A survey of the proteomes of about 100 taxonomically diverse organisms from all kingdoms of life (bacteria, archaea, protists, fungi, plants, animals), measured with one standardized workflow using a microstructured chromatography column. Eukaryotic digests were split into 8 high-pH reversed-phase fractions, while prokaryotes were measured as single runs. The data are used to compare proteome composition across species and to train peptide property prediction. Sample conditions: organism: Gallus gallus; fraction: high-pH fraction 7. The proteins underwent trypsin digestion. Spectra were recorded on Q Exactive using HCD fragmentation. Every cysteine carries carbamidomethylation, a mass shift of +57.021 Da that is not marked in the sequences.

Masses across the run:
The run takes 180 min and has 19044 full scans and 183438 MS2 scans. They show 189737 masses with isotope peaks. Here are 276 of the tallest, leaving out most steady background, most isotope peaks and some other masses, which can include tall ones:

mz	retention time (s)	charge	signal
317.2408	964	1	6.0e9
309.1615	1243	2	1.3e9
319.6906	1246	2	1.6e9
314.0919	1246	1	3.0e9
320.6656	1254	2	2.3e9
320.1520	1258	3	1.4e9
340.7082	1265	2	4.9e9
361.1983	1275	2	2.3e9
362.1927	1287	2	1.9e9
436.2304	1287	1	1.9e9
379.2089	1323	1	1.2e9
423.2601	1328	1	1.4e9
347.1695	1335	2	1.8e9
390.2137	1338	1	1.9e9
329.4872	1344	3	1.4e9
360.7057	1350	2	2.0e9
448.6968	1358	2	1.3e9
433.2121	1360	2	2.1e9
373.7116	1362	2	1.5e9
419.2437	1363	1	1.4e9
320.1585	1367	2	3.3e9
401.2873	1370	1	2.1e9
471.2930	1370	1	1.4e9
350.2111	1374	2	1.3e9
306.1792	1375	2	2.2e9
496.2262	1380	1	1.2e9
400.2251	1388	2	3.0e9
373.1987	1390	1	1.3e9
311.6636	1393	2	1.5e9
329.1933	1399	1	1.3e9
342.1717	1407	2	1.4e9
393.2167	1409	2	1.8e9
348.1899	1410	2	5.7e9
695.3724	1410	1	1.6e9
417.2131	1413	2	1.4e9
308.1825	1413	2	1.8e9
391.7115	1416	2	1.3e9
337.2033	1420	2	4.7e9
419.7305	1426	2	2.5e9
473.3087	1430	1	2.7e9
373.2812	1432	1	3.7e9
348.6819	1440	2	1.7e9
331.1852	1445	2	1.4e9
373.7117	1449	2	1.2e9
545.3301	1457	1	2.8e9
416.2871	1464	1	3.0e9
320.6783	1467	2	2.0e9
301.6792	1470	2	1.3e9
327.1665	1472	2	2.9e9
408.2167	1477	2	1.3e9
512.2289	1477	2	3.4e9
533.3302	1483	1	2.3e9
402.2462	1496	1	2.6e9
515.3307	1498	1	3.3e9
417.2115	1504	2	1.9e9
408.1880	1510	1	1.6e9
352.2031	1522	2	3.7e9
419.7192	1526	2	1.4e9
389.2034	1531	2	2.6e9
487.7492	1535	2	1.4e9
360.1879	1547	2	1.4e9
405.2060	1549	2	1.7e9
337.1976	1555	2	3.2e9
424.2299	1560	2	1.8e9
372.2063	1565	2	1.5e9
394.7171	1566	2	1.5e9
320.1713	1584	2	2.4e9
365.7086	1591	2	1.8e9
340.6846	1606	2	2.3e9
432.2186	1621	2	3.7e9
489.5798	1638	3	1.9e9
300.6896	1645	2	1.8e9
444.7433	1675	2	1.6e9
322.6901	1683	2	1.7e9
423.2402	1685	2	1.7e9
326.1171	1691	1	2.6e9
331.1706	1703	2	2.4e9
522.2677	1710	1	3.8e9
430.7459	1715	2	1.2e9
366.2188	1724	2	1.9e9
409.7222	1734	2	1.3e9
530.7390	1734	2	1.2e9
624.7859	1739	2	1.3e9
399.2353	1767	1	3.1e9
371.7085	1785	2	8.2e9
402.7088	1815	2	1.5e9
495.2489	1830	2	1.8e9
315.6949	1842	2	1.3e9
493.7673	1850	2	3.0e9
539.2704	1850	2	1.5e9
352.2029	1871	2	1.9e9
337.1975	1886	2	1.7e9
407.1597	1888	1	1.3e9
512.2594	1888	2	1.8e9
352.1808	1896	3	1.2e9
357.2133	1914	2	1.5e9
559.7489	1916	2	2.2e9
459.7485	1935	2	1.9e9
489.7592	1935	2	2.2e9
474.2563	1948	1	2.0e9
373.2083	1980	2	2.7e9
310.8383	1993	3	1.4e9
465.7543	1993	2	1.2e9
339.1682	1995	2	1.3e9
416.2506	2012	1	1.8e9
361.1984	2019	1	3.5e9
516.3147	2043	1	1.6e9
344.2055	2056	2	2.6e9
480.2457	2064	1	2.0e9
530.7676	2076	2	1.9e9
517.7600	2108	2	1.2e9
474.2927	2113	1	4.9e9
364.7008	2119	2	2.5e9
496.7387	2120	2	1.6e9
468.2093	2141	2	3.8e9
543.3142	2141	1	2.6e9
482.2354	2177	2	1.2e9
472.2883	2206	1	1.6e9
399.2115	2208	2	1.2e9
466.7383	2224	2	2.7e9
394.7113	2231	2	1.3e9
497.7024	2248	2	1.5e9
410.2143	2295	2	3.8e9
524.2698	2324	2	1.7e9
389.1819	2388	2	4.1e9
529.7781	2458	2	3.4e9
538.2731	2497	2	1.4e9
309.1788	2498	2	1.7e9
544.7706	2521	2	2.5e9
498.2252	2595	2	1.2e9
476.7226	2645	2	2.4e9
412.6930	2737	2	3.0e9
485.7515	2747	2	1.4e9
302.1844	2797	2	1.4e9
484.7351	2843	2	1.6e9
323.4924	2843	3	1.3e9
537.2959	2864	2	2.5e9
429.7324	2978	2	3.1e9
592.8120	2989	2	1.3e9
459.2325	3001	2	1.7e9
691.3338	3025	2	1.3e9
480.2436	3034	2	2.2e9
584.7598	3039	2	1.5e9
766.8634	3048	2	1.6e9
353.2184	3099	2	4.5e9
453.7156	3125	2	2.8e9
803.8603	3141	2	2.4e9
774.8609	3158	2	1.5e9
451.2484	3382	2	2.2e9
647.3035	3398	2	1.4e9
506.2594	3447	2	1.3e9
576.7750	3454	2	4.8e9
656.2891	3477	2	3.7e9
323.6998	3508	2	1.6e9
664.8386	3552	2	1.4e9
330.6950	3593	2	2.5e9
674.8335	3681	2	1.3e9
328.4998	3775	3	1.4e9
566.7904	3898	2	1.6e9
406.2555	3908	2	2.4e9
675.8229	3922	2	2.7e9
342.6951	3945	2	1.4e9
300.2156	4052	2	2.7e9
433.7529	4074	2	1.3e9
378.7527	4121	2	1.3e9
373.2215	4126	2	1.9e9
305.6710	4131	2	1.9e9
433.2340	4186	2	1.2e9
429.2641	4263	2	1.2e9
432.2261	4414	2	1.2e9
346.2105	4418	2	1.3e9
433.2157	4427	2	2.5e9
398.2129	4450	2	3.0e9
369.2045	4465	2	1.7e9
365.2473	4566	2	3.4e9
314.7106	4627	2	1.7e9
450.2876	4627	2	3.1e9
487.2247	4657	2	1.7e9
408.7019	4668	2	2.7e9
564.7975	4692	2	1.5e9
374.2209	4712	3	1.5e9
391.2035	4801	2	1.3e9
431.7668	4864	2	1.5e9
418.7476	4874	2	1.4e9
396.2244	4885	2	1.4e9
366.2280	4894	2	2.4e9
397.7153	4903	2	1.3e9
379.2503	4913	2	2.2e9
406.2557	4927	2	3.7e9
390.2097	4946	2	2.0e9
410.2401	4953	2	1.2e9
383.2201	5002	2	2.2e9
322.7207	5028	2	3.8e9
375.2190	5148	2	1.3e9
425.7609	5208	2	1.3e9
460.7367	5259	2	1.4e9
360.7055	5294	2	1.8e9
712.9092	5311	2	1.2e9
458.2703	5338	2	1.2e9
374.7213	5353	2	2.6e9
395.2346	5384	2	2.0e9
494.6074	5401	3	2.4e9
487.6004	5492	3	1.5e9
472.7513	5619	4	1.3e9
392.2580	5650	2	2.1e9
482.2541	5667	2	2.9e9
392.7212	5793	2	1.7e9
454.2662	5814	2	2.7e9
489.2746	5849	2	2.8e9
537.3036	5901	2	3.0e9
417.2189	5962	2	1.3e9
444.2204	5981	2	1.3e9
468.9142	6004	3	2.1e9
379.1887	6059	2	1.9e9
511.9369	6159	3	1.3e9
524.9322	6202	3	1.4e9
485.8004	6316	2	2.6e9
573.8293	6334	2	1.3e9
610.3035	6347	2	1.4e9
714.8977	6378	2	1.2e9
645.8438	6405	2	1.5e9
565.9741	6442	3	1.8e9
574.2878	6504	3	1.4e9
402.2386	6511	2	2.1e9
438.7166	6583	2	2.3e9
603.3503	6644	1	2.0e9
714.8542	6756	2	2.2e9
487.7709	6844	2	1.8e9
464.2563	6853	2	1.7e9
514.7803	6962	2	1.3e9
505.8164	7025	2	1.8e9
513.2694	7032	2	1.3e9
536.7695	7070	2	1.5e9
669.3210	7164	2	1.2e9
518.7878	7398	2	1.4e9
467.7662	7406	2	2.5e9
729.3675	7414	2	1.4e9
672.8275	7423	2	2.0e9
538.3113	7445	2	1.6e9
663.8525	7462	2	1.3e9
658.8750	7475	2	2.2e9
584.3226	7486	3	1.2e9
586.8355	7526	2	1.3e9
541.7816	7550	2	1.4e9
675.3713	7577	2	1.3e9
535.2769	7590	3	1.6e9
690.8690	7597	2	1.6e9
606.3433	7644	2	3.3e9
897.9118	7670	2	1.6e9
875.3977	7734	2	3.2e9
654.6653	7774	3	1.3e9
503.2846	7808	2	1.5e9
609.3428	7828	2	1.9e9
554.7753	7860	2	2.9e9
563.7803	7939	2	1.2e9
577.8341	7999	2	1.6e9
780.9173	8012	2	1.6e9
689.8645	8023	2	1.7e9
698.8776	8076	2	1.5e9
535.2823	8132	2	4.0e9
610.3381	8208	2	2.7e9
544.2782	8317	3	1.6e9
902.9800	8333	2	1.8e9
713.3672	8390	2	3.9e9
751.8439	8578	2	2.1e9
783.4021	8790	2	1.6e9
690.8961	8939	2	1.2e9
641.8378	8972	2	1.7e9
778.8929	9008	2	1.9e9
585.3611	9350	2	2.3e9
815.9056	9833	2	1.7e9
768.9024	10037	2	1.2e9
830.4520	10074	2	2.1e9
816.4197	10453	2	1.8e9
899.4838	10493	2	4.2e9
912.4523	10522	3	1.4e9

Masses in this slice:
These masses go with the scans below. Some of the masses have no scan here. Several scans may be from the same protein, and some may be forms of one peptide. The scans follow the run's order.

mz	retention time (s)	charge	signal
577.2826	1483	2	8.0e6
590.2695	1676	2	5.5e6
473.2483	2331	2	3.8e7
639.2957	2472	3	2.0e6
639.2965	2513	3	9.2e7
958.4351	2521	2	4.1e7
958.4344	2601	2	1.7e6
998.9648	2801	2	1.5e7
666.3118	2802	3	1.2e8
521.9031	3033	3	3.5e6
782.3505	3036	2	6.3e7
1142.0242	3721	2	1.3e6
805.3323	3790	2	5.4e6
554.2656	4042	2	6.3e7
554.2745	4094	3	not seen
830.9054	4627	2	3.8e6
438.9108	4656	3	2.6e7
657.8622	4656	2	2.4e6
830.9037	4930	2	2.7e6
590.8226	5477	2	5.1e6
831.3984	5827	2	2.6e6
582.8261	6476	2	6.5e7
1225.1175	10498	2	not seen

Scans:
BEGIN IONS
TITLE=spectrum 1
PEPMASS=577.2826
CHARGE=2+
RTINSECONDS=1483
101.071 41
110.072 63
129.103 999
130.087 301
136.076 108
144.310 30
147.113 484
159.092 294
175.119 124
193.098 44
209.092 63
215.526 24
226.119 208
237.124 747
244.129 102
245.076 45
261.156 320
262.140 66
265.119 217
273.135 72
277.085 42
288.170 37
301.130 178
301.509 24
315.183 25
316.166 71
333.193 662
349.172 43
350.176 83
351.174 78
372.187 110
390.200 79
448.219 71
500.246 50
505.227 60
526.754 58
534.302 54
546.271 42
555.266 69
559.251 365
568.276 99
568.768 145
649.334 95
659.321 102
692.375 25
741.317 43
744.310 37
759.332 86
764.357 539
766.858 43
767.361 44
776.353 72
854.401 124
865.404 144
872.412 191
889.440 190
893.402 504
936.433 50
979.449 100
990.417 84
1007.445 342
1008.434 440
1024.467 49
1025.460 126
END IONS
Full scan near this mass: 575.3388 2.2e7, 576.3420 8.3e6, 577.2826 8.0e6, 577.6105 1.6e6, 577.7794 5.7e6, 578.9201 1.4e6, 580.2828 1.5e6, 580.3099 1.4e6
Call: TYIRDDENK
Chance of being right: 90%
Source protein: Flavin containing dimethylaniline monoxygenase 4 (PRRC2C, A0A8V0YP40)
Fragment annotation: y(1)-H2O = 129.10, y(1)-NH3 = 130.09, imm(Y) = 136.08, y(1) = 147.11, a(2) = 237.12, y(2)-NH3 = 244.13, int. DE = 245.08, y(2) = 261.16, b(2) = 265.12, b(5)-H2O²⁺ = 316.17, y(3)-H2O = 372.19, y(3) = 390.20, int. IRDD = 500.25, y(4) = 505.23, y(8)²⁺ = 526.75, b(4) = 534.30, prec-H2O²⁺ = 568.28, prec-NH3²⁺ = 568.77, b(5) = 649.33, y(6)-NH3 = 759.33, b(6) = 764.36, y(6) = 776.35, a(7) = 865.40, y(7)-NH3 = 872.41, y(7) = 889.44, b(7) = 893.40, a(8) = 979.45, b(8)-NH3 = 990.42, b(8) = 1007.45

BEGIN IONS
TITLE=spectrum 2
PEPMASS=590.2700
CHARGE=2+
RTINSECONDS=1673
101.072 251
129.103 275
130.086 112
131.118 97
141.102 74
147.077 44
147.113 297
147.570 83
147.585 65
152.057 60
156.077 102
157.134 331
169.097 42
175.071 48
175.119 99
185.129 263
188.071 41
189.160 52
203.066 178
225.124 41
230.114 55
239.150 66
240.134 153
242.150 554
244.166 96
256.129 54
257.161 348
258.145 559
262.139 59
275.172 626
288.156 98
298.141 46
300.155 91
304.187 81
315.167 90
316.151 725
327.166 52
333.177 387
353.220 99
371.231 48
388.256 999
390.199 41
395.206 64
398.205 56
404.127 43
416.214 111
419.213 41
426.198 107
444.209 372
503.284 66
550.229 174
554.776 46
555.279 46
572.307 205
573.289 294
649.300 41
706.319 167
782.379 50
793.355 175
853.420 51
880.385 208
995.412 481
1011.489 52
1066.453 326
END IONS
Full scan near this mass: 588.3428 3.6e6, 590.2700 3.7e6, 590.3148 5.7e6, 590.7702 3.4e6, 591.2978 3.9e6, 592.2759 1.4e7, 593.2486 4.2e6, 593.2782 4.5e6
Call: IADSSGVCQDK
Chance of being right: 99%
Source protein: Flavin containing dimethylaniline monoxygenase 4 (PRRC2C, A0A8V0YP40)
Fragment annotation: imm(Q) = 101.07, y(1)-H2O = 129.10, y(1)-NH3 = 130.09, y(1) = 147.11, a(2) = 157.13, b(2) = 185.13, y(2) = 262.14, b(3) = 300.16, y(5)-H2O²⁺ = 316.15, y(3) = 390.20, int. CQD = 404.13, y(4) = 550.23, y(5) = 649.30, y(6) = 706.32, y(7) = 793.36, y(8) = 880.39, y(9) = 995.41, y(10) = 1066.45

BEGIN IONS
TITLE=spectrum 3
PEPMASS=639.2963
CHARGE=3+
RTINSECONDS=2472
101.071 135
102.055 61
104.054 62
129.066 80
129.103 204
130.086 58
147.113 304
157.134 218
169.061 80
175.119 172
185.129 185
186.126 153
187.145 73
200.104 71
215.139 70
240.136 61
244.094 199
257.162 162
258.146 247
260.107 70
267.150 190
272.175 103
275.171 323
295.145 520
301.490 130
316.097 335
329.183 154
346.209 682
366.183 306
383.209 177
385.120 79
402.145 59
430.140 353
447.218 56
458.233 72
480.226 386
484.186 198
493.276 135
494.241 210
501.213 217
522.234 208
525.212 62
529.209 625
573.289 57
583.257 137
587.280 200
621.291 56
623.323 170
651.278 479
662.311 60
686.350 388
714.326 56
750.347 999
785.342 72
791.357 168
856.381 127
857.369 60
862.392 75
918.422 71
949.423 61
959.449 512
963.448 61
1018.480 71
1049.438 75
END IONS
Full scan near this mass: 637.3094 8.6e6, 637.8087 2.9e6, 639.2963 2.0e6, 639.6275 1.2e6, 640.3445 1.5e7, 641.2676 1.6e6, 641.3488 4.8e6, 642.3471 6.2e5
Call: ALGQEDGNATPAEQSDGQK
Chance of being right: 90%
Source protein: Flavin containing dimethylaniline monoxygenase 4 (PRRC2C, A0A8V0YP40)
Fragment annotation: imm(Q) = 101.07, imm(E) = 102.06, y(1)-H2O = 129.10, y(1)-NH3 = 130.09, y(1) = 147.11, a(2) = 157.13, b(2) = 185.13, y(2)-H2O = 257.16, y(2)-NH3 = 258.15, y(2) = 275.17, y(4) = 447.22, y(9)²⁺ = 480.23, y(10)-NH3²⁺ = 522.23, y(6) = 662.31, b(8) = 785.34, y(7) = 791.36, b(9) = 856.38, y(17)-H2O²⁺ = 857.37, y(8) = 862.39, y(9) = 959.45

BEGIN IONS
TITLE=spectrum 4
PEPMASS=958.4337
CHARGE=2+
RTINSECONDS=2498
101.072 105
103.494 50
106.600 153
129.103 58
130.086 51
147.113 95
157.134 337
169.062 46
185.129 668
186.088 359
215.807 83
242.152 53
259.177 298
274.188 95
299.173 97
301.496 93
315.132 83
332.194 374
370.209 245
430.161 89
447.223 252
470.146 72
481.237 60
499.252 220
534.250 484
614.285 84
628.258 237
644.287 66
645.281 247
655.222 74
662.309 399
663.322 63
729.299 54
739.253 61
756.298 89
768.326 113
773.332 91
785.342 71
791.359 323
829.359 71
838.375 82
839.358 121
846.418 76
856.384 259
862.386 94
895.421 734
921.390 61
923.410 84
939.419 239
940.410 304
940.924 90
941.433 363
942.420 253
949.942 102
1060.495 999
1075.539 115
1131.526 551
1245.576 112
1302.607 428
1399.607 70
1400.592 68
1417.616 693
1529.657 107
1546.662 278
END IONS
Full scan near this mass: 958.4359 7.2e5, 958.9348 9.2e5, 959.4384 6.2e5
Same neutral mass as scan 3, in a different charge state and at about the same time. The peaks in common include scan 3's b(2), b(8), b(9), y(1), y(4), y(6), y(7) and y(8).
Call: ALGQEDGNATPAEQSDGQK
Chance of being right: 99%
Source protein: Flavin containing dimethylaniline monoxygenase 4 (PRRC2C, A0A8V0YP40)
Fragment annotation: imm(Q) = 101.07, y(1)-H2O = 129.10, y(1)-NH3 = 130.09, y(1) = 147.11, a(2) = 157.13, b(2) = 185.13, int. GQ = 186.09, b(3) = 242.15, int. LGQ = 299.17, int. GQE = 315.13, y(3) = 332.19, b(4) = 370.21, int. GQED = 430.16, y(4) = 447.22, b(5)-H2O = 481.24, b(5) = 499.25, y(5) = 534.25, b(6) = 614.29, int. PAEQSD = 628.26, y(6)-H2O = 644.29, y(6)-NH3 = 645.28, y(6) = 662.31, b(8)-NH3 = 768.33, y(7)-H2O = 773.33, b(8) = 785.34, y(7) = 791.36, y(16)-NH3²⁺ = 829.36, b(9)-H2O = 838.38, b(9)-NH3 = 839.36, b(9) = 856.38, y(8) = 862.39, b(10)-H2O = 939.42, b(10)-NH3 = 940.41, y(9)-H2O = 941.43, y(9)-NH3 = 942.42, y(10) = 1060.50, y(11) = 1131.53, y(12) = 1245.58, y(13) = 1302.61, y(14)-H2O = 1399.61, y(14)-NH3 = 1400.59, y(14) = 1417.62, y(15)-NH3 = 1529.66, y(15) = 1546.66

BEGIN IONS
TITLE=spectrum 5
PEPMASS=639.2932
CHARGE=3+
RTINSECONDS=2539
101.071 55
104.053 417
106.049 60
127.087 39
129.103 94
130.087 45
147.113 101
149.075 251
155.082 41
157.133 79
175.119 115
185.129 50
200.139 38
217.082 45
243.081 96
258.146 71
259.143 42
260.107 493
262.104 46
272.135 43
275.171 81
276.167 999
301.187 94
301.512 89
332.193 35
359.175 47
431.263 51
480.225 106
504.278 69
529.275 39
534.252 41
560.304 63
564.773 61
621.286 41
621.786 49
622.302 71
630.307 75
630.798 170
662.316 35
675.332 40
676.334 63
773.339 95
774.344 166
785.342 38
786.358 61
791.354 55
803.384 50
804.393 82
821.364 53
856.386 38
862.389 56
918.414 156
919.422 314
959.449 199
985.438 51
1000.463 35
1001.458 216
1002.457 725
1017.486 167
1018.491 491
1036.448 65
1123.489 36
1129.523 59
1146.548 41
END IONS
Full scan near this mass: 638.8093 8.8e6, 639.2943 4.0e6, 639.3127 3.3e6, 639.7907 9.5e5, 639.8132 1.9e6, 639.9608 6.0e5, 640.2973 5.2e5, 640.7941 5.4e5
The same neutral mass as scan 4, at another charge. Shared peaks include scan 4's b(8), b(9), y(1), y(3), y(5), y(6), y(7) and y(8).
Call: ALGQEDGNATPAEQSDGQK
Chance of being right: 90%
Source protein: Flavin containing dimethylaniline monoxygenase 4 (PRRC2C, A0A8V0YP40)
Fragment annotation: imm(Q) = 101.07, y(1)-H2O = 129.10, y(1)-NH3 = 130.09, y(1) = 147.11, a(2) = 157.13, b(2) = 185.13, y(2)-NH3 = 258.15, y(2) = 275.17, y(3) = 332.19, y(9)²⁺ = 480.23, y(5) = 534.25, y(6) = 662.32, y(7)-H2O = 773.34, b(8) = 785.34, y(7) = 791.35, b(9) = 856.39, y(8) = 862.39, y(9) = 959.45
Another precursor seems to contribute: MQVDQDEGVQK (2+, m/z 638.80): b(2) = 260.11, b(3) = 359.18, y(4) = 431.26, y(5) = 560.30, y(6) = 675.33, y(8) = 918.41, y(9) = 1017.49

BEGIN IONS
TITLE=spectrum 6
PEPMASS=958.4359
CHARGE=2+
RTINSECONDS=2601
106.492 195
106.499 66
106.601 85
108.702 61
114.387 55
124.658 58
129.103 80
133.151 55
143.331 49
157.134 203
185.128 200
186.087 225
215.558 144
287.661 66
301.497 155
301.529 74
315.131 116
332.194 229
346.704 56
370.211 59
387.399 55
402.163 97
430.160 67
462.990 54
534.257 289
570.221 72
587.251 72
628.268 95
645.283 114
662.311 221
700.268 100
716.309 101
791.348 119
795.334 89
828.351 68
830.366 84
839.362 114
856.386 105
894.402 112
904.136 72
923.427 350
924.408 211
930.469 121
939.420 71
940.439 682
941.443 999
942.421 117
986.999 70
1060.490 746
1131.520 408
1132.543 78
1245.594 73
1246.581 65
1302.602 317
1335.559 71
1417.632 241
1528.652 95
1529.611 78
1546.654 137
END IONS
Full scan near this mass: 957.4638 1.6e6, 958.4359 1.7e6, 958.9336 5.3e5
The same neutral mass as scan 5, at another charge. Shared peaks include scan 5's b(2), b(9), y(3), y(5), y(6) and y(7).
Call: ALGQEDGNATPAEQSDGQK
Chance of being right: 99%
Source protein: Flavin containing dimethylaniline monoxygenase 4 (PRRC2C, A0A8V0YP40)
Fragment annotation: y(1)-H2O = 129.10, a(2) = 157.13, b(2) = 185.13, int. GQ = 186.09, int. GQE = 315.13, y(3) = 332.19, b(4) = 370.21, int. GQED = 430.16, y(5) = 534.26, y(6)-NH3 = 645.28, y(6) = 662.31, y(7) = 791.35, b(9)-NH3 = 839.36, b(9) = 856.39, b(10)-H2O = 939.42, y(9)-H2O = 941.44, y(9)-NH3 = 942.42, y(10) = 1060.49, y(11) = 1131.52, y(12) = 1245.59, y(13) = 1302.60, y(14) = 1417.63, y(15)-H2O = 1528.65, y(15)-NH3 = 1529.61, y(15) = 1546.65

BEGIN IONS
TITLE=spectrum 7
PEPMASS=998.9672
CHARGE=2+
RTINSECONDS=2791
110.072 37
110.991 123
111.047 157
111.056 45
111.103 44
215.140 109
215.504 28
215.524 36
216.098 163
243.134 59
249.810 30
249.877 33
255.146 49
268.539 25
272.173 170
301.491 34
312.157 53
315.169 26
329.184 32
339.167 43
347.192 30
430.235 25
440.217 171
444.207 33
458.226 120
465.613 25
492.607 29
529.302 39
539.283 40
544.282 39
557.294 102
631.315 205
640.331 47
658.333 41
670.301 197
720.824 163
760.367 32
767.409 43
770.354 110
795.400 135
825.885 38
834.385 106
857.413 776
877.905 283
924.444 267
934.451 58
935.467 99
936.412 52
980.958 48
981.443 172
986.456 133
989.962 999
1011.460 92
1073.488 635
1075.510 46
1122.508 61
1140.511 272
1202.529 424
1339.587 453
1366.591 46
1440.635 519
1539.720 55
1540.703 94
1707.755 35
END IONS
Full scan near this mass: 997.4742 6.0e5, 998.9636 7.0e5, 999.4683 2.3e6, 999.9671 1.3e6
Call: EISQVTHESEPESGSQPR
Chance of being right: 99%
Source protein: Flavin containing dimethylaniline monoxygenase 4 (PRRC2C, A0A8V0YP40)
Fragment annotation: imm(H) = 110.07, a(2) = 215.14, int. SQ = 216.10, b(2) = 243.13, y(2)-NH3 = 255.15, y(2) = 272.17, b(3)-H2O = 312.16, int. SQV = 315.17, int. ISQ = 329.18, b(4)-H2O = 440.22, b(4) = 458.23, a(5) = 529.30, b(5)-H2O = 539.28, y(5) = 544.28, b(5) = 557.29, y(6) = 631.32, b(6)-H2O = 640.33, b(6) = 658.33, y(12)²⁺ = 670.30, y(13)²⁺ = 720.82, y(7) = 760.37, a(7) = 767.41, y(14)²⁺ = 770.35, b(7) = 795.40, y(15)²⁺ = 834.39, y(8) = 857.41, y(16)²⁺ = 877.91, b(8) = 924.44, y(17)²⁺ = 934.45, y(9) = 986.46, prec-H2O²⁺ = 989.96, y(10) = 1073.49, b(10)-H2O = 1122.51, b(10) = 1140.51, y(11) = 1202.53, y(12) = 1339.59, y(13) = 1440.64, y(14) = 1539.72, b(16)-H2O = 1707.76

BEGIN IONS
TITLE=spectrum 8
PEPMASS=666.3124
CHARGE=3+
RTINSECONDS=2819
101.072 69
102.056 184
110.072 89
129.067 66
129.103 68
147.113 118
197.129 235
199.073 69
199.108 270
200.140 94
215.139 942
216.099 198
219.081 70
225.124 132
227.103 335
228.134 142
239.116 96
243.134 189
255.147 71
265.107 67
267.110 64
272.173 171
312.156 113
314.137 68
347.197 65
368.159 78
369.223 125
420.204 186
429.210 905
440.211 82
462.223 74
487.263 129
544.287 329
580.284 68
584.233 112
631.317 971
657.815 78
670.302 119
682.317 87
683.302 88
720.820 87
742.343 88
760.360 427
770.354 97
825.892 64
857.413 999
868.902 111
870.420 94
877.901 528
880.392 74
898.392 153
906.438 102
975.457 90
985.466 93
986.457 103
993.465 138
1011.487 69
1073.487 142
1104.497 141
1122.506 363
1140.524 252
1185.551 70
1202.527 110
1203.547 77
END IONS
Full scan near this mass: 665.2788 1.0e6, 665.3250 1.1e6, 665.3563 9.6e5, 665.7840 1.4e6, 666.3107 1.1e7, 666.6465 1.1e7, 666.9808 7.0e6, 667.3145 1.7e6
Same neutral mass as scan 7, at another charge and at about the same time. The peaks in common include scan 7's y(8), y(9), y(10), y(11), y(12)²⁺, y(13)²⁺, y(14)²⁺ and y(16)²⁺.
Call: EISQVTHESEPESGSQPR
Chance of being right: 99%
Source protein: Flavin containing dimethylaniline monoxygenase 4 (PRRC2C, A0A8V0YP40)
Fragment annotation: imm(Q) = 101.07, a(1) = 102.06, imm(H) = 110.07, int. EP-CO = 199.11, int. QV-CO = 200.14, a(2) = 215.14, int. SQ = 216.10, b(2)-H2O = 225.12, int. EP = 227.10, int. QV = 228.13, int. TH = 239.12, b(2) = 243.13, y(2)-NH3 = 255.15, int. HE = 267.11, y(2) = 272.17, b(3)-H2O = 312.16, int. SEP = 314.14, int. THE = 368.16, y(8)-H2O²⁺ = 420.20, y(8)²⁺ = 429.21, b(4)-H2O = 440.21, y(4) = 487.26, y(5) = 544.29, y(6) = 631.32, y(12)²⁺ = 670.30, y(13)²⁺ = 720.82, y(7)-H2O = 742.34, y(7) = 760.36, y(14)²⁺ = 770.35, y(8) = 857.41, y(16)-H2O²⁺ = 868.90, y(16)²⁺ = 877.90, b(8)-H2O = 906.44, y(9) = 986.46, b(9)-H2O = 993.47, y(10) = 1073.49, b(10)-H2O = 1122.51, b(10) = 1140.52, y(11) = 1202.53

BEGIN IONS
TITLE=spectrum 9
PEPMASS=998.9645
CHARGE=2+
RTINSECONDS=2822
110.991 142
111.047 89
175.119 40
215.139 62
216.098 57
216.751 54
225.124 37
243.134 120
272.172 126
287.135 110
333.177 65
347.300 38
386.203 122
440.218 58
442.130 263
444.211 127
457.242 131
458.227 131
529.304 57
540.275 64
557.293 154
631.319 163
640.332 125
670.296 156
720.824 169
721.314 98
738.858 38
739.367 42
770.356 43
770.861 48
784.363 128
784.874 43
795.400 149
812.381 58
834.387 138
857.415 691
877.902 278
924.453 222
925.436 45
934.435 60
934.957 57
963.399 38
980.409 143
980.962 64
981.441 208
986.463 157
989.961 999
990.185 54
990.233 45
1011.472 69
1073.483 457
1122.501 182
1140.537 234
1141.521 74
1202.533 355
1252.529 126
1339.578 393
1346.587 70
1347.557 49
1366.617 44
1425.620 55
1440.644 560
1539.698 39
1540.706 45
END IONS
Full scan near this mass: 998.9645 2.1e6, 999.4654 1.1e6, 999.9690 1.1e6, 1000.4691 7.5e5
The same neutral mass as scan 8, in a different charge state and at about the same time. Recurring here: scan 8's y(8), y(9), y(10), y(11), y(12)²⁺, y(13)²⁺, y(14)²⁺ and y(16)²⁺.
Call: EISQVTHESEPESGSQPR
Chance of being right: 99%
Source protein: Flavin containing dimethylaniline monoxygenase 4 (PRRC2C, A0A8V0YP40)
Fragment annotation: y(1) = 175.12, a(2) = 215.14, int. SQ = 216.10, b(2)-H2O = 225.12, b(2) = 243.13, y(2) = 272.17, b(4)-H2O = 440.22, b(4) = 458.23, b(5)-NH3 = 540.28, b(5) = 557.29, y(6) = 631.32, b(6)-H2O = 640.33, y(12)²⁺ = 670.30, y(13)²⁺ = 720.82, y(14)²⁺ = 770.36, y(14)²⁺ isotope = 770.86, b(7) = 795.40, y(15)²⁺ = 834.39, y(8) = 857.42, y(16)²⁺ = 877.90, b(8) = 924.45, y(17)-H2O²⁺ = 925.44, y(17)²⁺ = 934.44, y(9) = 986.46, prec-H2O²⁺ = 989.96, b(9) = 1011.47, y(10) = 1073.48, b(10)-H2O = 1122.50, b(10) = 1140.54, y(11) = 1202.53, y(12) = 1339.58, b(12) = 1366.62, y(13) = 1440.64, y(14) = 1539.70, y(14) isotope = 1540.71

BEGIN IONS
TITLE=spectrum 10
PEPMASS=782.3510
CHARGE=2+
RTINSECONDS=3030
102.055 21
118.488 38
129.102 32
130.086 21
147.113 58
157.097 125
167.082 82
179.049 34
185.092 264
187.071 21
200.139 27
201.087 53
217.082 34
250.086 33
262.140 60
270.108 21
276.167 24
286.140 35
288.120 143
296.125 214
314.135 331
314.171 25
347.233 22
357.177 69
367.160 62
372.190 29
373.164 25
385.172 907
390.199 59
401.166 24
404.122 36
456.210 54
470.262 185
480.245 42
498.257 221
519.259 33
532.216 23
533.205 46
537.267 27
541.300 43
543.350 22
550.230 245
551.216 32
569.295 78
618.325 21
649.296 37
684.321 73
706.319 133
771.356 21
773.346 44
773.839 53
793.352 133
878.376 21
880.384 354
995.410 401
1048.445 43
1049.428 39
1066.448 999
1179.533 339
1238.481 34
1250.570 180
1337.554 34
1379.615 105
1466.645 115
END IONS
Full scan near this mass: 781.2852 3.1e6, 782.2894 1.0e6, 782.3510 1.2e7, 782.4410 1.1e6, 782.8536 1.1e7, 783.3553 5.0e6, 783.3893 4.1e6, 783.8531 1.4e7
Relative to scan 2, the neutral mass is about 384.16 Da heavier. Shared peaks include that scan's y(3), y(4), y(5), y(6), y(7), y(8), y(9) and y(10). Shifted by that mass: that scan's b(2) to 569.30 (b(6) here), b(3) to 684.32 (b(7) here).
Call: PSEAIADSSGVCQDK
Chance of being right: 99%
Source protein: Flavin containing dimethylaniline monoxygenase 4 (PRRC2C, A0A8V0YP40)
Fragment annotation: imm(E) = 102.06, y(1)-H2O = 129.10, y(1)-NH3 = 130.09, y(1) = 147.11, a(2) = 157.10, b(2)-H2O = 167.08, b(2) = 185.09, int. AD = 187.07, int. EA = 201.09, int. SE = 217.08, y(2) = 262.14, int. SEA-H2O = 270.11, a(3) = 286.14, int. SEA = 288.12, b(3)-H2O = 296.13, b(3) = 314.14, int. EAI = 314.17, a(4) = 357.18, b(4)-H2O = 367.16, y(3)-H2O = 372.19, b(4) = 385.17, y(3) = 390.20, int. CQD = 404.12, a(5) = 470.26, b(5)-H2O = 480.25, b(5) = 498.26, y(4)-H2O = 532.22, y(4)-NH3 = 533.21, a(6) = 541.30, y(4) = 550.23, b(6) = 569.30, y(5) = 649.30, b(7) = 684.32, y(6) = 706.32, b(8) = 771.36, prec-H2O²⁺ = 773.35, prec-NH3²⁺ = 773.84, y(7) = 793.35, y(8) = 880.38, y(9) = 995.41, y(10)-H2O = 1048.45, y(10)-NH3 = 1049.43, y(10) = 1066.45, y(11) = 1179.53, y(12) = 1250.57, y(13) = 1379.62, y(14) = 1466.65

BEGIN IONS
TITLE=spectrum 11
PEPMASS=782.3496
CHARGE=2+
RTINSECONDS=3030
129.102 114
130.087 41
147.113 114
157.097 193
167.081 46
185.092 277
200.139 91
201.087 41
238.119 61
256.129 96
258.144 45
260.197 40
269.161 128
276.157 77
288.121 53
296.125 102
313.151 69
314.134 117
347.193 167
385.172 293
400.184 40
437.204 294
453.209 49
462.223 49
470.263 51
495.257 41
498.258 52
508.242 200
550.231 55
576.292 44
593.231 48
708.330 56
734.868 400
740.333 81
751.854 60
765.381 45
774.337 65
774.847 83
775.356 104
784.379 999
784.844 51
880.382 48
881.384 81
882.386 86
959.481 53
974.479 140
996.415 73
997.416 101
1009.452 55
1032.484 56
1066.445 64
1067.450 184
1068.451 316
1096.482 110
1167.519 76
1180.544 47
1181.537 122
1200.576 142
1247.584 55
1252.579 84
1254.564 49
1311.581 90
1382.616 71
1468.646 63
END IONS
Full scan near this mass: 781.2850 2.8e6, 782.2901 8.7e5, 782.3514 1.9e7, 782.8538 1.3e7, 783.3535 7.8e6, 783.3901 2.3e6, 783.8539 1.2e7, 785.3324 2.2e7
Same precursor as scan 10 and at about the same time. Shared peaks include that scan's b(2), b(3), b(4), b(5), y(1), y(4), y(8) and y(10).
Call: PSEAIADSSGVCQDK
Chance of being right: 99%
Source protein: Flavin containing dimethylaniline monoxygenase 4 (PRRC2C, A0A8V0YP40)
Fragment annotation: y(1)-H2O = 129.10, y(1)-NH3 = 130.09, y(1) = 147.11, a(2) = 157.10, b(2)-H2O = 167.08, b(2) = 185.09, b(3)-H2O = 296.13, b(3) = 314.13, b(4) = 385.17, a(5) = 470.26, b(5) = 498.26, y(4) = 550.23, y(8) = 880.38, y(10) = 1066.45

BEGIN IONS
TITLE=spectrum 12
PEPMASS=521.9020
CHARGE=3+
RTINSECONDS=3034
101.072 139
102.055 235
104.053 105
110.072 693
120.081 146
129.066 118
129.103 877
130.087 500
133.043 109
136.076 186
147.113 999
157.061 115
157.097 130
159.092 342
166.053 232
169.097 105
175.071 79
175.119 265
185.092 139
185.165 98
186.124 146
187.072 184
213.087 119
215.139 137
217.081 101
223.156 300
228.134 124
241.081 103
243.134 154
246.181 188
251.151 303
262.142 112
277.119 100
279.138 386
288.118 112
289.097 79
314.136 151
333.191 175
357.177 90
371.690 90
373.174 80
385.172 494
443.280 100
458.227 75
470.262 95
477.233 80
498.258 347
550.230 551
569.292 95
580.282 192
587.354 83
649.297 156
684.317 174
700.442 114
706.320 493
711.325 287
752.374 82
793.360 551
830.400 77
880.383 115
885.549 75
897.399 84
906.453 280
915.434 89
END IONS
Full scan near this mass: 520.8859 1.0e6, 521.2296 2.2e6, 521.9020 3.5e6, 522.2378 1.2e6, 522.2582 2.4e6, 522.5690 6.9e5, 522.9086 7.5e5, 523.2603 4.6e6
Same neutral mass as scan 11, at another charge and at about the same time. Shared peaks include that scan's b(2), b(3), b(4), b(5), y(1), y(4) and y(8).
Call: PSEAIADSSGVCQDK
Chance of being right: 99%
Source protein: Flavin containing dimethylaniline monoxygenase 4 (PRRC2C, A0A8V0YP40)
Fragment annotation: imm(Q) = 101.07, imm(E) = 102.06, y(1)-H2O = 129.10, y(1)-NH3 = 130.09, imm(C(cam)) = 133.04, y(1) = 147.11, a(2) = 157.10, b(2) = 185.09, y(2) = 262.14, int. SEA = 288.12, b(3) = 314.14, a(4) = 357.18, y(3)-NH3 = 373.17, b(4) = 385.17, a(5) = 470.26, b(5) = 498.26, y(4) = 550.23, b(6) = 569.29, y(5) = 649.30, b(7) = 684.32, y(6) = 706.32, y(7) = 793.36, y(8) = 880.38, b(10)-H2O = 897.40

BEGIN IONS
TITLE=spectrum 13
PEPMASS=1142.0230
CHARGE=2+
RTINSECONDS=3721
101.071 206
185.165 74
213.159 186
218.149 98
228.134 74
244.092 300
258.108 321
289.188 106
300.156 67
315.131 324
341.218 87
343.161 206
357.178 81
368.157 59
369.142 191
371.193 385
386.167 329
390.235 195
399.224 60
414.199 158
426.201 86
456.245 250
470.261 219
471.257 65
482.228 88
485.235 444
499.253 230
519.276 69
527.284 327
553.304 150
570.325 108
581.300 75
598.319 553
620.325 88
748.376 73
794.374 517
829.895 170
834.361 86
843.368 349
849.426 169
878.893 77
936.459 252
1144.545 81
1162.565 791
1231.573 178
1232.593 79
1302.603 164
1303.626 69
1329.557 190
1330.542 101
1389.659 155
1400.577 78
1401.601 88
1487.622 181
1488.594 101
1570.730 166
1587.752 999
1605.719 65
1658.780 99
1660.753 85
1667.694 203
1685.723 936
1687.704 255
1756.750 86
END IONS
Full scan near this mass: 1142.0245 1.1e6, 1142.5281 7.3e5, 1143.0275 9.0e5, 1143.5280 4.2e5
Call: IVQDAAPTSAS(ph)PESTQTETAAK
Chance of being right: 99%
Source protein: Flavin containing dimethylaniline monoxygenase 4 (PRRC2C, A0A8V0YP40)
Fragment annotation: imm(Q) = 101.07, a(2) = 185.17, b(2) = 213.16, y(2) = 218.15, int. VQ = 228.13, int. QD = 244.09, int. DAA = 258.11, y(3) = 289.19, int. QDA = 315.13, b(3) = 341.22, int. VQD = 343.16, int. APTS = 357.18, int. QDAA = 386.17, y(4) = 390.24, int. VQDA = 414.20, b(4) = 456.25, y(5) = 519.28, b(5) = 527.28, a(6) = 570.33, b(6)-NH3 = 581.30, b(6) = 598.32, y(6) = 620.33, y(7) = 748.38, y(16)-H3PO4²⁺ = 794.37, y(17)-H3PO4²⁺ = 829.90, y(16)-H2O²⁺ = 834.36, y(16)²⁺ = 843.37, y(8) = 849.43, y(17)²⁺ = 878.89, y(9) = 936.46, y(11)-H2O = 1144.55, y(11) = 1162.57, y(12)-H3PO4 = 1231.57, y(13)-H3PO4 = 1302.60, y(12) = 1329.56, b(13)-NH3 = 1330.54, y(14)-H3PO4 = 1389.66, y(13) = 1400.58, y(14) = 1487.62, y(16)-H3PO4 = 1587.75, y(17)-H3PO4 = 1658.78, y(16)-H2O = 1667.69, y(16) = 1685.72, y(17) = 1756.75

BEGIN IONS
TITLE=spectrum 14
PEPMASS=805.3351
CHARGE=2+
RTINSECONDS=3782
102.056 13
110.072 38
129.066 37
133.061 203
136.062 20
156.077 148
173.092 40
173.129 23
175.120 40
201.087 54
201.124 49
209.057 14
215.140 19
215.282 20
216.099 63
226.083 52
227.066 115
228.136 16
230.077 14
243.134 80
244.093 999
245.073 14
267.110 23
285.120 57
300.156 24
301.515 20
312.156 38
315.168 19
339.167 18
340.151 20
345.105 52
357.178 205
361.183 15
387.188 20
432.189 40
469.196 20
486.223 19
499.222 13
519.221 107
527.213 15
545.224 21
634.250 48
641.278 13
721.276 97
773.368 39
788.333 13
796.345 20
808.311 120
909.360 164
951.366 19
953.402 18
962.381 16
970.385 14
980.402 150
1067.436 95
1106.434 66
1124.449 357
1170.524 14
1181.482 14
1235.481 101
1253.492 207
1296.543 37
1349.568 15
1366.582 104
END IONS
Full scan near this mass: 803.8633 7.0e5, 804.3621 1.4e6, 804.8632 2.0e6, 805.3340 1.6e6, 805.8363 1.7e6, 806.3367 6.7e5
Call: DQLEGSATSSDSFEH
Chance of being right: 99%
Source protein: Flavin containing dimethylaniline monoxygenase 4 (PRRC2C, A0A8V0YP40)
Fragment annotation: imm(E) = 102.06, imm(H) = 110.07, y(1) = 156.08, int. AT = 173.09, int. LE-CO = 215.14, a(2) = 216.10, b(2)-H2O = 226.08, b(2)-NH3 = 227.07, int. LE = 243.13, b(2) = 244.09, y(2)-H2O = 267.11, y(2) = 285.12, int. LEG = 300.16, b(3)-H2O = 339.17, b(3)-NH3 = 340.15, b(3) = 357.18, int. LEGS = 387.19, y(3) = 432.19, b(4)-NH3 = 469.20, b(4) = 486.22, y(4) = 519.22, y(5) = 634.25, y(6) = 721.28, y(7) = 808.31, y(8) = 909.36, y(9)-H2O = 962.38, y(9) = 980.40, y(10) = 1067.44, y(11)-H2O = 1106.43, y(11) = 1124.45, y(12)-H2O = 1235.48, y(12) = 1253.49, y(13) = 1366.58

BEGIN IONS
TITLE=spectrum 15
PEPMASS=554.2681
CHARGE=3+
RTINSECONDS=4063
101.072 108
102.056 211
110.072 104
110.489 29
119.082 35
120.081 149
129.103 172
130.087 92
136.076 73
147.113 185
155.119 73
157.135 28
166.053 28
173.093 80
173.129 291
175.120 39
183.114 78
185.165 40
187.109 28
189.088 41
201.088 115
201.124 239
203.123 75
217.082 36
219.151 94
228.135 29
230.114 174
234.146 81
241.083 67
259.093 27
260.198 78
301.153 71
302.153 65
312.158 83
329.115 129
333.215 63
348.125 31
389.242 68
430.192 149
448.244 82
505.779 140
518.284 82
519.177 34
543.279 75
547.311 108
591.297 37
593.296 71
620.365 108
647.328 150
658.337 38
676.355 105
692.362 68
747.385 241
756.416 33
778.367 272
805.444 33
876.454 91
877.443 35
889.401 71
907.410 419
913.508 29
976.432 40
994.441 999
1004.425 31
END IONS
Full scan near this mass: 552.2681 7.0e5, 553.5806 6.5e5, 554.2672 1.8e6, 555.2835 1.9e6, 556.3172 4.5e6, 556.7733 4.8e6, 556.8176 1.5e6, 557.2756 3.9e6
Call: TQAEINQEAEVDVSK
Chance of being right: 90%
Source protein: Cytochrome b-c1 complex subunit Rieske, mitochondrial (UQCRFS1, Q5ZLR5)
Fragment annotation: imm(Q) = 101.07, imm(E) = 102.06, y(1)-H2O = 129.10, y(1)-NH3 = 130.09, y(1) = 147.11, b(2) = 230.11, y(2) = 234.15, b(3) = 301.15, y(3) = 333.22, b(4) = 430.19, y(4) = 448.24, b(5) = 543.28, y(5) = 547.31, y(6)-H2O = 658.34, y(6) = 676.36, y(7) = 747.39
Another precursor seems to contribute: ISEMEEELK (2+, m/z 554.27): b(2) = 201.12, y(2) = 260.20, y(3) = 389.24, y(4) = 518.28, y(5) = 647.33, y(6) = 778.37, y(7) = 907.41, y(8) = 994.44

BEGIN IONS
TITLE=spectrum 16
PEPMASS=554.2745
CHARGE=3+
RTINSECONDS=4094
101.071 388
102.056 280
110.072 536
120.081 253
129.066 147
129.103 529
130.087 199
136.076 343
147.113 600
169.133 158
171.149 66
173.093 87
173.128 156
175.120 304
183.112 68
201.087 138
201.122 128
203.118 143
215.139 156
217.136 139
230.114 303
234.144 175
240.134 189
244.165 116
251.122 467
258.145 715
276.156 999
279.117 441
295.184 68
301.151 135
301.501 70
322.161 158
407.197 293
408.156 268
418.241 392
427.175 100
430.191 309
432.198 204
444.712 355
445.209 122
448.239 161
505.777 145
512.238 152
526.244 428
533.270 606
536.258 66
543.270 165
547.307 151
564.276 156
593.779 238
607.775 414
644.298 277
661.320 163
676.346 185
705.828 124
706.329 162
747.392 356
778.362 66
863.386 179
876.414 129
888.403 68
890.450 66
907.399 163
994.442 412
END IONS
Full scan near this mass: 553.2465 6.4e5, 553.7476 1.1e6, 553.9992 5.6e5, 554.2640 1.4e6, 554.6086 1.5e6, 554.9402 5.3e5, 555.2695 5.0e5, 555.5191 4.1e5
The same precursor as scan 15. Recurring here: scan 15's b(4), b(5), y(1), y(2), y(4), y(5), y(6) and y(7).
Call: TQAEINQEAEVDVSK
Chance of being right: 99%
Source protein: Cytochrome b-c1 complex subunit Rieske, mitochondrial (UQCRFS1, Q5ZLR5)
Fragment annotation: imm(Q) = 101.07, imm(E) = 102.06, y(1)-H2O = 129.10, y(1)-NH3 = 130.09, y(1) = 147.11, b(2) = 230.11, y(2) = 234.14, b(3) = 301.15, b(4) = 430.19, y(4) = 448.24, b(5)-NH3 = 526.24, b(5) = 543.27, y(5) = 547.31, y(6) = 676.35, y(7) = 747.39, y(8) = 876.41

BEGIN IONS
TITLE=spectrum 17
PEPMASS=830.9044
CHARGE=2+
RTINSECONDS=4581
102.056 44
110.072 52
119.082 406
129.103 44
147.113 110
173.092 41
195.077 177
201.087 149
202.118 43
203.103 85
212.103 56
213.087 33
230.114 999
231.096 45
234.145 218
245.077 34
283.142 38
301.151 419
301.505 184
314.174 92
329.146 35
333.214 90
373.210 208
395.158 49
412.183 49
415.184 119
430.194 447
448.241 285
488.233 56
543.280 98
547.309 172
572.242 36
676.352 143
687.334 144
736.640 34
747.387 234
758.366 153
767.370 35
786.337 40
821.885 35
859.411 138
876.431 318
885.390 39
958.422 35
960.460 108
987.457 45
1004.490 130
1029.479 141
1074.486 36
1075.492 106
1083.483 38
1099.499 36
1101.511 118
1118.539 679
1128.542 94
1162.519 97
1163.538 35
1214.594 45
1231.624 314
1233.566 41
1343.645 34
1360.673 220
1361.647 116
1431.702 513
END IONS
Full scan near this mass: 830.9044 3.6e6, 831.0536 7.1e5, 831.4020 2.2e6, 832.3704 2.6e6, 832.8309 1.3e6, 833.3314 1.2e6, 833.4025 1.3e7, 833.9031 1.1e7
The same neutral mass as scan 16, in a different charge state, but 8 min later. Shared peaks include that scan's b(5), y(1), y(2), y(4), y(5), y(6), y(7) and y(8).
Call: TQAEINQEAEVDVSK
Chance of being right: 99%
Source protein: Cytochrome b-c1 complex subunit Rieske, mitochondrial (UQCRFS1, Q5ZLR5)
Fragment annotation: imm(E) = 102.06, y(1)-H2O = 129.10, y(1) = 147.11, int. AE-CO = 173.09, int. AE = 201.09, a(2) = 202.12, b(2)-H2O = 212.10, b(2)-NH3 = 213.09, b(2) = 230.11, y(2) = 234.15, b(3)-H2O = 283.14, b(3) = 301.15, int. AEI = 314.17, int. QAE = 329.15, y(3) = 333.21, b(4)-H2O = 412.18, int. AEVD = 415.18, b(4) = 430.19, y(4) = 448.24, b(5) = 543.28, y(5) = 547.31, y(6) = 676.35, y(7) = 747.39, b(7)-H2O = 767.37, y(8)-NH3 = 859.41, y(8) = 876.43, y(9)-NH3 = 987.46, y(9) = 1004.49, y(10)-NH3 = 1101.51, y(10) = 1118.54, y(11)-NH3 = 1214.59, y(11) = 1231.62, y(12)-NH3 = 1343.65, y(12) = 1360.67, y(13) = 1431.70

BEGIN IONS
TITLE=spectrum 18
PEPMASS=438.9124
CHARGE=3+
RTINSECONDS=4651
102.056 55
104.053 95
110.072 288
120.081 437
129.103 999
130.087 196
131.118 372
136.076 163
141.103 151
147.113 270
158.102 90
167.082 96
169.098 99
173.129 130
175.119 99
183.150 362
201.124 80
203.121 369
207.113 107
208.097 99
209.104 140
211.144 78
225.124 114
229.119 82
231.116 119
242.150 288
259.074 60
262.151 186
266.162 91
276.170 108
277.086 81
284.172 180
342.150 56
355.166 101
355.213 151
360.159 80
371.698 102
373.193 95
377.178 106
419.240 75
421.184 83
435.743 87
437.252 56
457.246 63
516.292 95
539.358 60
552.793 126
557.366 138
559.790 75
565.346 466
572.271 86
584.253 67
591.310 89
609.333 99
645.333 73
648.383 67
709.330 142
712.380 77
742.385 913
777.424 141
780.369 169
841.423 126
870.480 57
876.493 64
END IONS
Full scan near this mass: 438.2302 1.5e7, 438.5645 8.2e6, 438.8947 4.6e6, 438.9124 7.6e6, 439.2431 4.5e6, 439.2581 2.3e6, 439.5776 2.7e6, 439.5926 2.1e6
Call: PLSFKPENNIR
Chance of being right: 99%
Source protein: Flavin containing dimethylaniline monoxygenase 4 (PRRC2C, A0A8V0YP40)
Fragment annotation: imm(E) = 102.06, imm(F) = 120.08, y(1) = 175.12, a(2) = 183.15, b(2) = 211.14, y(6)²⁺ = 371.70, y(7)²⁺ = 435.74, b(8)²⁺ = 457.25, y(4) = 516.29, y(9)²⁺ = 552.79, y(10)²⁺ = 609.33, y(5) = 645.33, y(6) = 742.39, y(7) = 870.48

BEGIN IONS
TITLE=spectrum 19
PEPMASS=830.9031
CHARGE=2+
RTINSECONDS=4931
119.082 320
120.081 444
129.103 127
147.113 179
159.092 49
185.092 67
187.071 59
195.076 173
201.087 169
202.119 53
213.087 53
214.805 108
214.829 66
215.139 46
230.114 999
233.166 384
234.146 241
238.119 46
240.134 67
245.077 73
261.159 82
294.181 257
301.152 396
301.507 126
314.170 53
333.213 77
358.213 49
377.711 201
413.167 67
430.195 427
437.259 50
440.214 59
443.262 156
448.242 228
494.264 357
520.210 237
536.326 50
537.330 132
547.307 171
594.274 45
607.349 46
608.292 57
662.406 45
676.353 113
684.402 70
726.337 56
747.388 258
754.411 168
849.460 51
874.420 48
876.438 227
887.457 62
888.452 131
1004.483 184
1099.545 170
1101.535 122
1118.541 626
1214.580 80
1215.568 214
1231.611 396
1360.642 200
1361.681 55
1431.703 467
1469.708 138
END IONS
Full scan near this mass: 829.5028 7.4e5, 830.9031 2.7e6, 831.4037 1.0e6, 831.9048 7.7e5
Same precursor as scan 17, but 6 min later. Shared peaks include that scan's y(5), y(6), y(7), y(8), y(9), y(10), y(11) and y(13).
Call: TQAEINQEAEVDVSK
Chance of being right: 99%
Source protein: Cytochrome b-c1 complex subunit Rieske, mitochondrial (UQCRFS1, Q5ZLR5)
Fragment annotation: y(1)-H2O = 129.10, y(1) = 147.11, int. AE = 201.09, a(2) = 202.12, b(2)-NH3 = 213.09, b(2) = 230.11, y(2) = 234.15, b(3) = 301.15, int. AEI = 314.17, y(3) = 333.21, b(4)-NH3 = 413.17, b(4) = 430.20, y(4) = 448.24, y(5) = 547.31, y(6) = 676.35, y(7) = 747.39, y(8) = 876.44, y(9) = 1004.48, y(10) = 1118.54, y(11)-NH3 = 1214.58, y(11) = 1231.61, y(12) = 1360.64, y(13) = 1431.70

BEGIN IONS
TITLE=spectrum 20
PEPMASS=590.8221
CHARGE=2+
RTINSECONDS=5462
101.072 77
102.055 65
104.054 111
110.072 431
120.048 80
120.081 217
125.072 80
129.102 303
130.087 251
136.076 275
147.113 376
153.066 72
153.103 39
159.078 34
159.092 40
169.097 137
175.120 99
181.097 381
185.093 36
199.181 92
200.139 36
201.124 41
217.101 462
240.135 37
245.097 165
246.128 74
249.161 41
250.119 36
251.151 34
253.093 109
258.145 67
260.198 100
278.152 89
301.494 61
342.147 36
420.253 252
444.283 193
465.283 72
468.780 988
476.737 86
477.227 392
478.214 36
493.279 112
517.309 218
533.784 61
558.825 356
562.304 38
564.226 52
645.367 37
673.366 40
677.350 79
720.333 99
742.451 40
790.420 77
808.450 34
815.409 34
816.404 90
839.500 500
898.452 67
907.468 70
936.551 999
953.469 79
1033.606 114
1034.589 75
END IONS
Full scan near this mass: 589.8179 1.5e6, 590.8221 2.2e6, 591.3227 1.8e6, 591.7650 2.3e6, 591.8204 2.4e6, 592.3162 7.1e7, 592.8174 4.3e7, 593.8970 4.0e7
Call: M(ox)PPPANLPSLK
Chance of being right: 99%
Source protein: Flavin containing dimethylaniline monoxygenase 4 (PRRC2C, A0A8V0YP40) (or a close relative)
Fragment annotation: imm(M) = 104.05, a(1) = 120.05, y(1)-H2O = 129.10, y(1)-NH3 = 130.09, y(1) = 147.11, int. PA = 169.10, b(2)-CH4SO = 181.10, int. PS = 185.09, int. SL = 201.12, a(2) = 217.10, b(2) = 245.10, y(2) = 260.20, b(3)-CH4SO = 278.15, b(3) = 342.15, y(8)²⁺ = 420.25, y(4) = 444.28, y(9)²⁺ = 468.78, int. PPANL = 493.28, y(10)²⁺ = 517.31, prec-CH4SO²⁺ = 558.83, b(7)-CH4SO = 673.37, b(7)-NH3 = 720.33, y(7) = 742.45, b(8)-H2O = 816.40, y(8) = 839.50, y(9) = 936.55, y(10) = 1033.61

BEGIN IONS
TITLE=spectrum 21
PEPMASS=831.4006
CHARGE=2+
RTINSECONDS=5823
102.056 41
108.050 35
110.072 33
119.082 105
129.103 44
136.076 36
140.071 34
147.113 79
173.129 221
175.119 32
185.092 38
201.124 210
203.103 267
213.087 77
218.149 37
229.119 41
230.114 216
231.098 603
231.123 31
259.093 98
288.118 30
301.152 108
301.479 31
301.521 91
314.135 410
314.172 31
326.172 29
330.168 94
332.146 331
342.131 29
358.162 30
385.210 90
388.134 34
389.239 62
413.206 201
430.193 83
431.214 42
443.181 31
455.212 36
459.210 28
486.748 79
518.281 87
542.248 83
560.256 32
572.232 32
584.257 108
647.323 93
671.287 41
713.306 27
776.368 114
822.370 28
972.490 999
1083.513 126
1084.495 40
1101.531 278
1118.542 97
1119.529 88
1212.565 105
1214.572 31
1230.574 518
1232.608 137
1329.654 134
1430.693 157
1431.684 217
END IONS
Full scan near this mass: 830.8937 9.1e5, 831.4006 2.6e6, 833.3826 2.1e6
Call: TQAEIN(deam)QEAEVDVSK
Chance of being right: 25%
Close rivals: TQAEINQ(deam)EAEVDVSK (prob. 5%)
Source protein: Cytochrome b-c1 complex subunit Rieske, mitochondrial (UQCRFS1, Q5ZLR5), if the peptide is right
Fragment annotation (top candidate): imm(E) = 102.06, y(1)-H2O = 129.10, y(1) = 147.11, b(2)-NH3 = 213.09, b(2) = 230.11, b(3) = 301.15, b(4) = 430.19, y(4)-NH3 = 431.21, y(10)²⁺ = 560.26, y(10) = 1119.53, b(11) = 1214.57, y(11) = 1232.61

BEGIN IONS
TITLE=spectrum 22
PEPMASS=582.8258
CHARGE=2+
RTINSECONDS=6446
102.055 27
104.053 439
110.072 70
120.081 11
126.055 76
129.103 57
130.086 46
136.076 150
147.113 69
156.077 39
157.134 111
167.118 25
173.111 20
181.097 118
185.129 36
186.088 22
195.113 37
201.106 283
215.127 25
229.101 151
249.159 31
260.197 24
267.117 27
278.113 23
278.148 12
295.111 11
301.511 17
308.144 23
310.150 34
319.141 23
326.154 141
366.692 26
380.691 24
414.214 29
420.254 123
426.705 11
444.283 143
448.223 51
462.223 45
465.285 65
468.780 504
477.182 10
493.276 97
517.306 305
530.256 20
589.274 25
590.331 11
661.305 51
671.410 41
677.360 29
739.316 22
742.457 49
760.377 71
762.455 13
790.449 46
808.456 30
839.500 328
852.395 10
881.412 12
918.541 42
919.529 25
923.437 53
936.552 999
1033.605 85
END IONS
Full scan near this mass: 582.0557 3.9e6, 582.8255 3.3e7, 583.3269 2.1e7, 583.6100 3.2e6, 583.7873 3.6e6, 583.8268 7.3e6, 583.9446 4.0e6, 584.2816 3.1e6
Compared with scan 20, the neutral mass is about 15.99 Da lighter. The peaks in common include that scan's y(2), y(4), y(8), y(8)²⁺, y(9), y(9)²⁺, y(10) and y(10)²⁺. Moved by the same mass: that scan's b(2) to 229.10, b(3) to 326.15.
Call: MPPPANLPSLK
Chance of being right: 99%
Source protein: Flavin containing dimethylaniline monoxygenase 4 (PRRC2C, A0A8V0YP40) (or a close relative)
Fragment annotation: imm(M) = 104.05, y(1)-H2O = 129.10, y(1)-NH3 = 130.09, y(1) = 147.11, int. PP-CO = 167.12, int. AN = 186.09, int. PP = 195.11, a(2) = 201.11, b(2) = 229.10, y(2) = 260.20, b(3)-H2O = 308.14, b(3) = 326.15, y(8)²⁺ = 420.25, y(4) = 444.28, y(9)²⁺ = 468.78, int. PPANL = 493.28, y(10)²⁺ = 517.31, int. PPPANL = 590.33, y(6) = 671.41, y(8) = 839.50, y(9)-H2O = 918.54, y(9)-NH3 = 919.53, y(9) = 936.55, y(10) = 1033.61

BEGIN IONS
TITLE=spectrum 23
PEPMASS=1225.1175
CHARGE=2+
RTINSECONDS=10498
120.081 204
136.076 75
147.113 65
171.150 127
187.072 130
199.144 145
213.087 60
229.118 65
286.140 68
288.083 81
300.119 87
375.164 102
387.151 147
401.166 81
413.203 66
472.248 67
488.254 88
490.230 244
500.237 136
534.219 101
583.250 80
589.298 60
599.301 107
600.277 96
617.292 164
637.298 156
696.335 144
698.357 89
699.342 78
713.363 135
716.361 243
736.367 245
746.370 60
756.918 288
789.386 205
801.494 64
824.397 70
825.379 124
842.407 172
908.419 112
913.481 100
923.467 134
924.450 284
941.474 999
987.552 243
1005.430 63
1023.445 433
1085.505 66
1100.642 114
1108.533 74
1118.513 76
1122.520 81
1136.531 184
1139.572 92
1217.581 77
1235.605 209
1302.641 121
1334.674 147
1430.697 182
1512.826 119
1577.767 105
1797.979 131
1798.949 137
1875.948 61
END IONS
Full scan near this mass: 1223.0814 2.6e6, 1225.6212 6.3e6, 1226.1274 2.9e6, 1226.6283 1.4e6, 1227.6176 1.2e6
Call: GPAPYNLEVPTYQFVGDDLVVVG
Chance of being right: 90%
Source protein: Cytochrome b-c1 complex subunit Rieske, mitochondrial (UQCRFS1, Q5ZLR5)
Fragment annotation: imm(F) = 120.08, imm(Y) = 136.08, int. GDD = 288.08, int. PYN = 375.16, int. VGDD = 387.15, int. GDDL = 401.17, int. PYNL = 488.25, int. PTYQ = 490.23, b(6)-NH3 = 583.25, b(6) = 600.28, int. PYNLE = 617.29, int. PTYQF = 637.30, b(7)-NH3 = 696.34, b(7) = 713.36, int. PYNLEV = 716.36, int. PTYQFV = 736.37, b(8)-H2O = 824.40, b(8)-NH3 = 825.38, b(8) = 842.41, a(9) = 913.48, b(9)-H2O = 923.47, b(9)-NH3 = 924.45, b(9) = 941.47, b(11) = 1139.57, b(12) = 1302.64, b(13) = 1430.70, b(14) = 1577.77

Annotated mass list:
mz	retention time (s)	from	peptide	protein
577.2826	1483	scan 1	TYIRDDENK	PRRC2C
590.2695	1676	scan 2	IADSSGVCQDK	PRRC2C
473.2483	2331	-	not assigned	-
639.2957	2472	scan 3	ALGQEDGNATPAEQSDGQK	PRRC2C
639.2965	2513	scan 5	ALGQEDGNATPAEQSDGQK	PRRC2C
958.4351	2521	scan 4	ALGQEDGNATPAEQSDGQK	PRRC2C
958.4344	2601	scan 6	ALGQEDGNATPAEQSDGQK	PRRC2C
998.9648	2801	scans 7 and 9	EISQVTHESEPESGSQPR	PRRC2C
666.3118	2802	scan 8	EISQVTHESEPESGSQPR	PRRC2C
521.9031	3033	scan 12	PSEAIADSSGVCQDK	PRRC2C
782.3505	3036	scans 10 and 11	PSEAIADSSGVCQDK	PRRC2C
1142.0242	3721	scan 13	IVQDAAPTSAS(ph)PESTQTETAAK	PRRC2C
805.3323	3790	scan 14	DQLEGSATSSDSFEH	PRRC2C
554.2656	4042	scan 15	TQAEINQEAEVDVSK	UQCRFS1
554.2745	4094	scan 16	TQAEINQEAEVDVSK	UQCRFS1
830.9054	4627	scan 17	TQAEINQEAEVDVSK	UQCRFS1
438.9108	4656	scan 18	PLSFKPENNIR	PRRC2C
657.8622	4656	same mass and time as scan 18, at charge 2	PLSFKPENNIR	PRRC2C
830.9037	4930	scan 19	TQAEINQEAEVDVSK	UQCRFS1
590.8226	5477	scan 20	M(ox)PPPANLPSLK	PRRC2C (or a close relative)
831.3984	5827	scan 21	TQAEIN(deam)QEAEVDVSK (only a guess)	UQCRFS1, if the peptide is right
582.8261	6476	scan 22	MPPPANLPSLK	PRRC2C (or a close relative)
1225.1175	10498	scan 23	GPAPYNLEVPTYQFVGDDLVVVG	UQCRFS1

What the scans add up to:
- Scans 1, 2, 3, 4, 5, 6, 7, 8, 9, 10, 11, 12, 13, 14, 18, 20 and 22: 9 peptides of Flavin containing dimethylaniline monoxygenase 4 (PRRC2C, A0A8V0YP40). These scans cover residues 57-67, 183-201, 634-651, 768-782, 1085-1106, 1329-1339, 1348-1356 and 2614-2628 of its 2661 residues. 1 of the peptides could also come from a close relative.
- Scans 15, 16, 17, 19 and 23: 2 peptides of Cytochrome b-c1 complex subunit Rieske, mitochondrial (UQCRFS1, Q5ZLR5). These scans cover residues 178-192 and 250-272 of its 272 residues. Scan 21 may belong here too.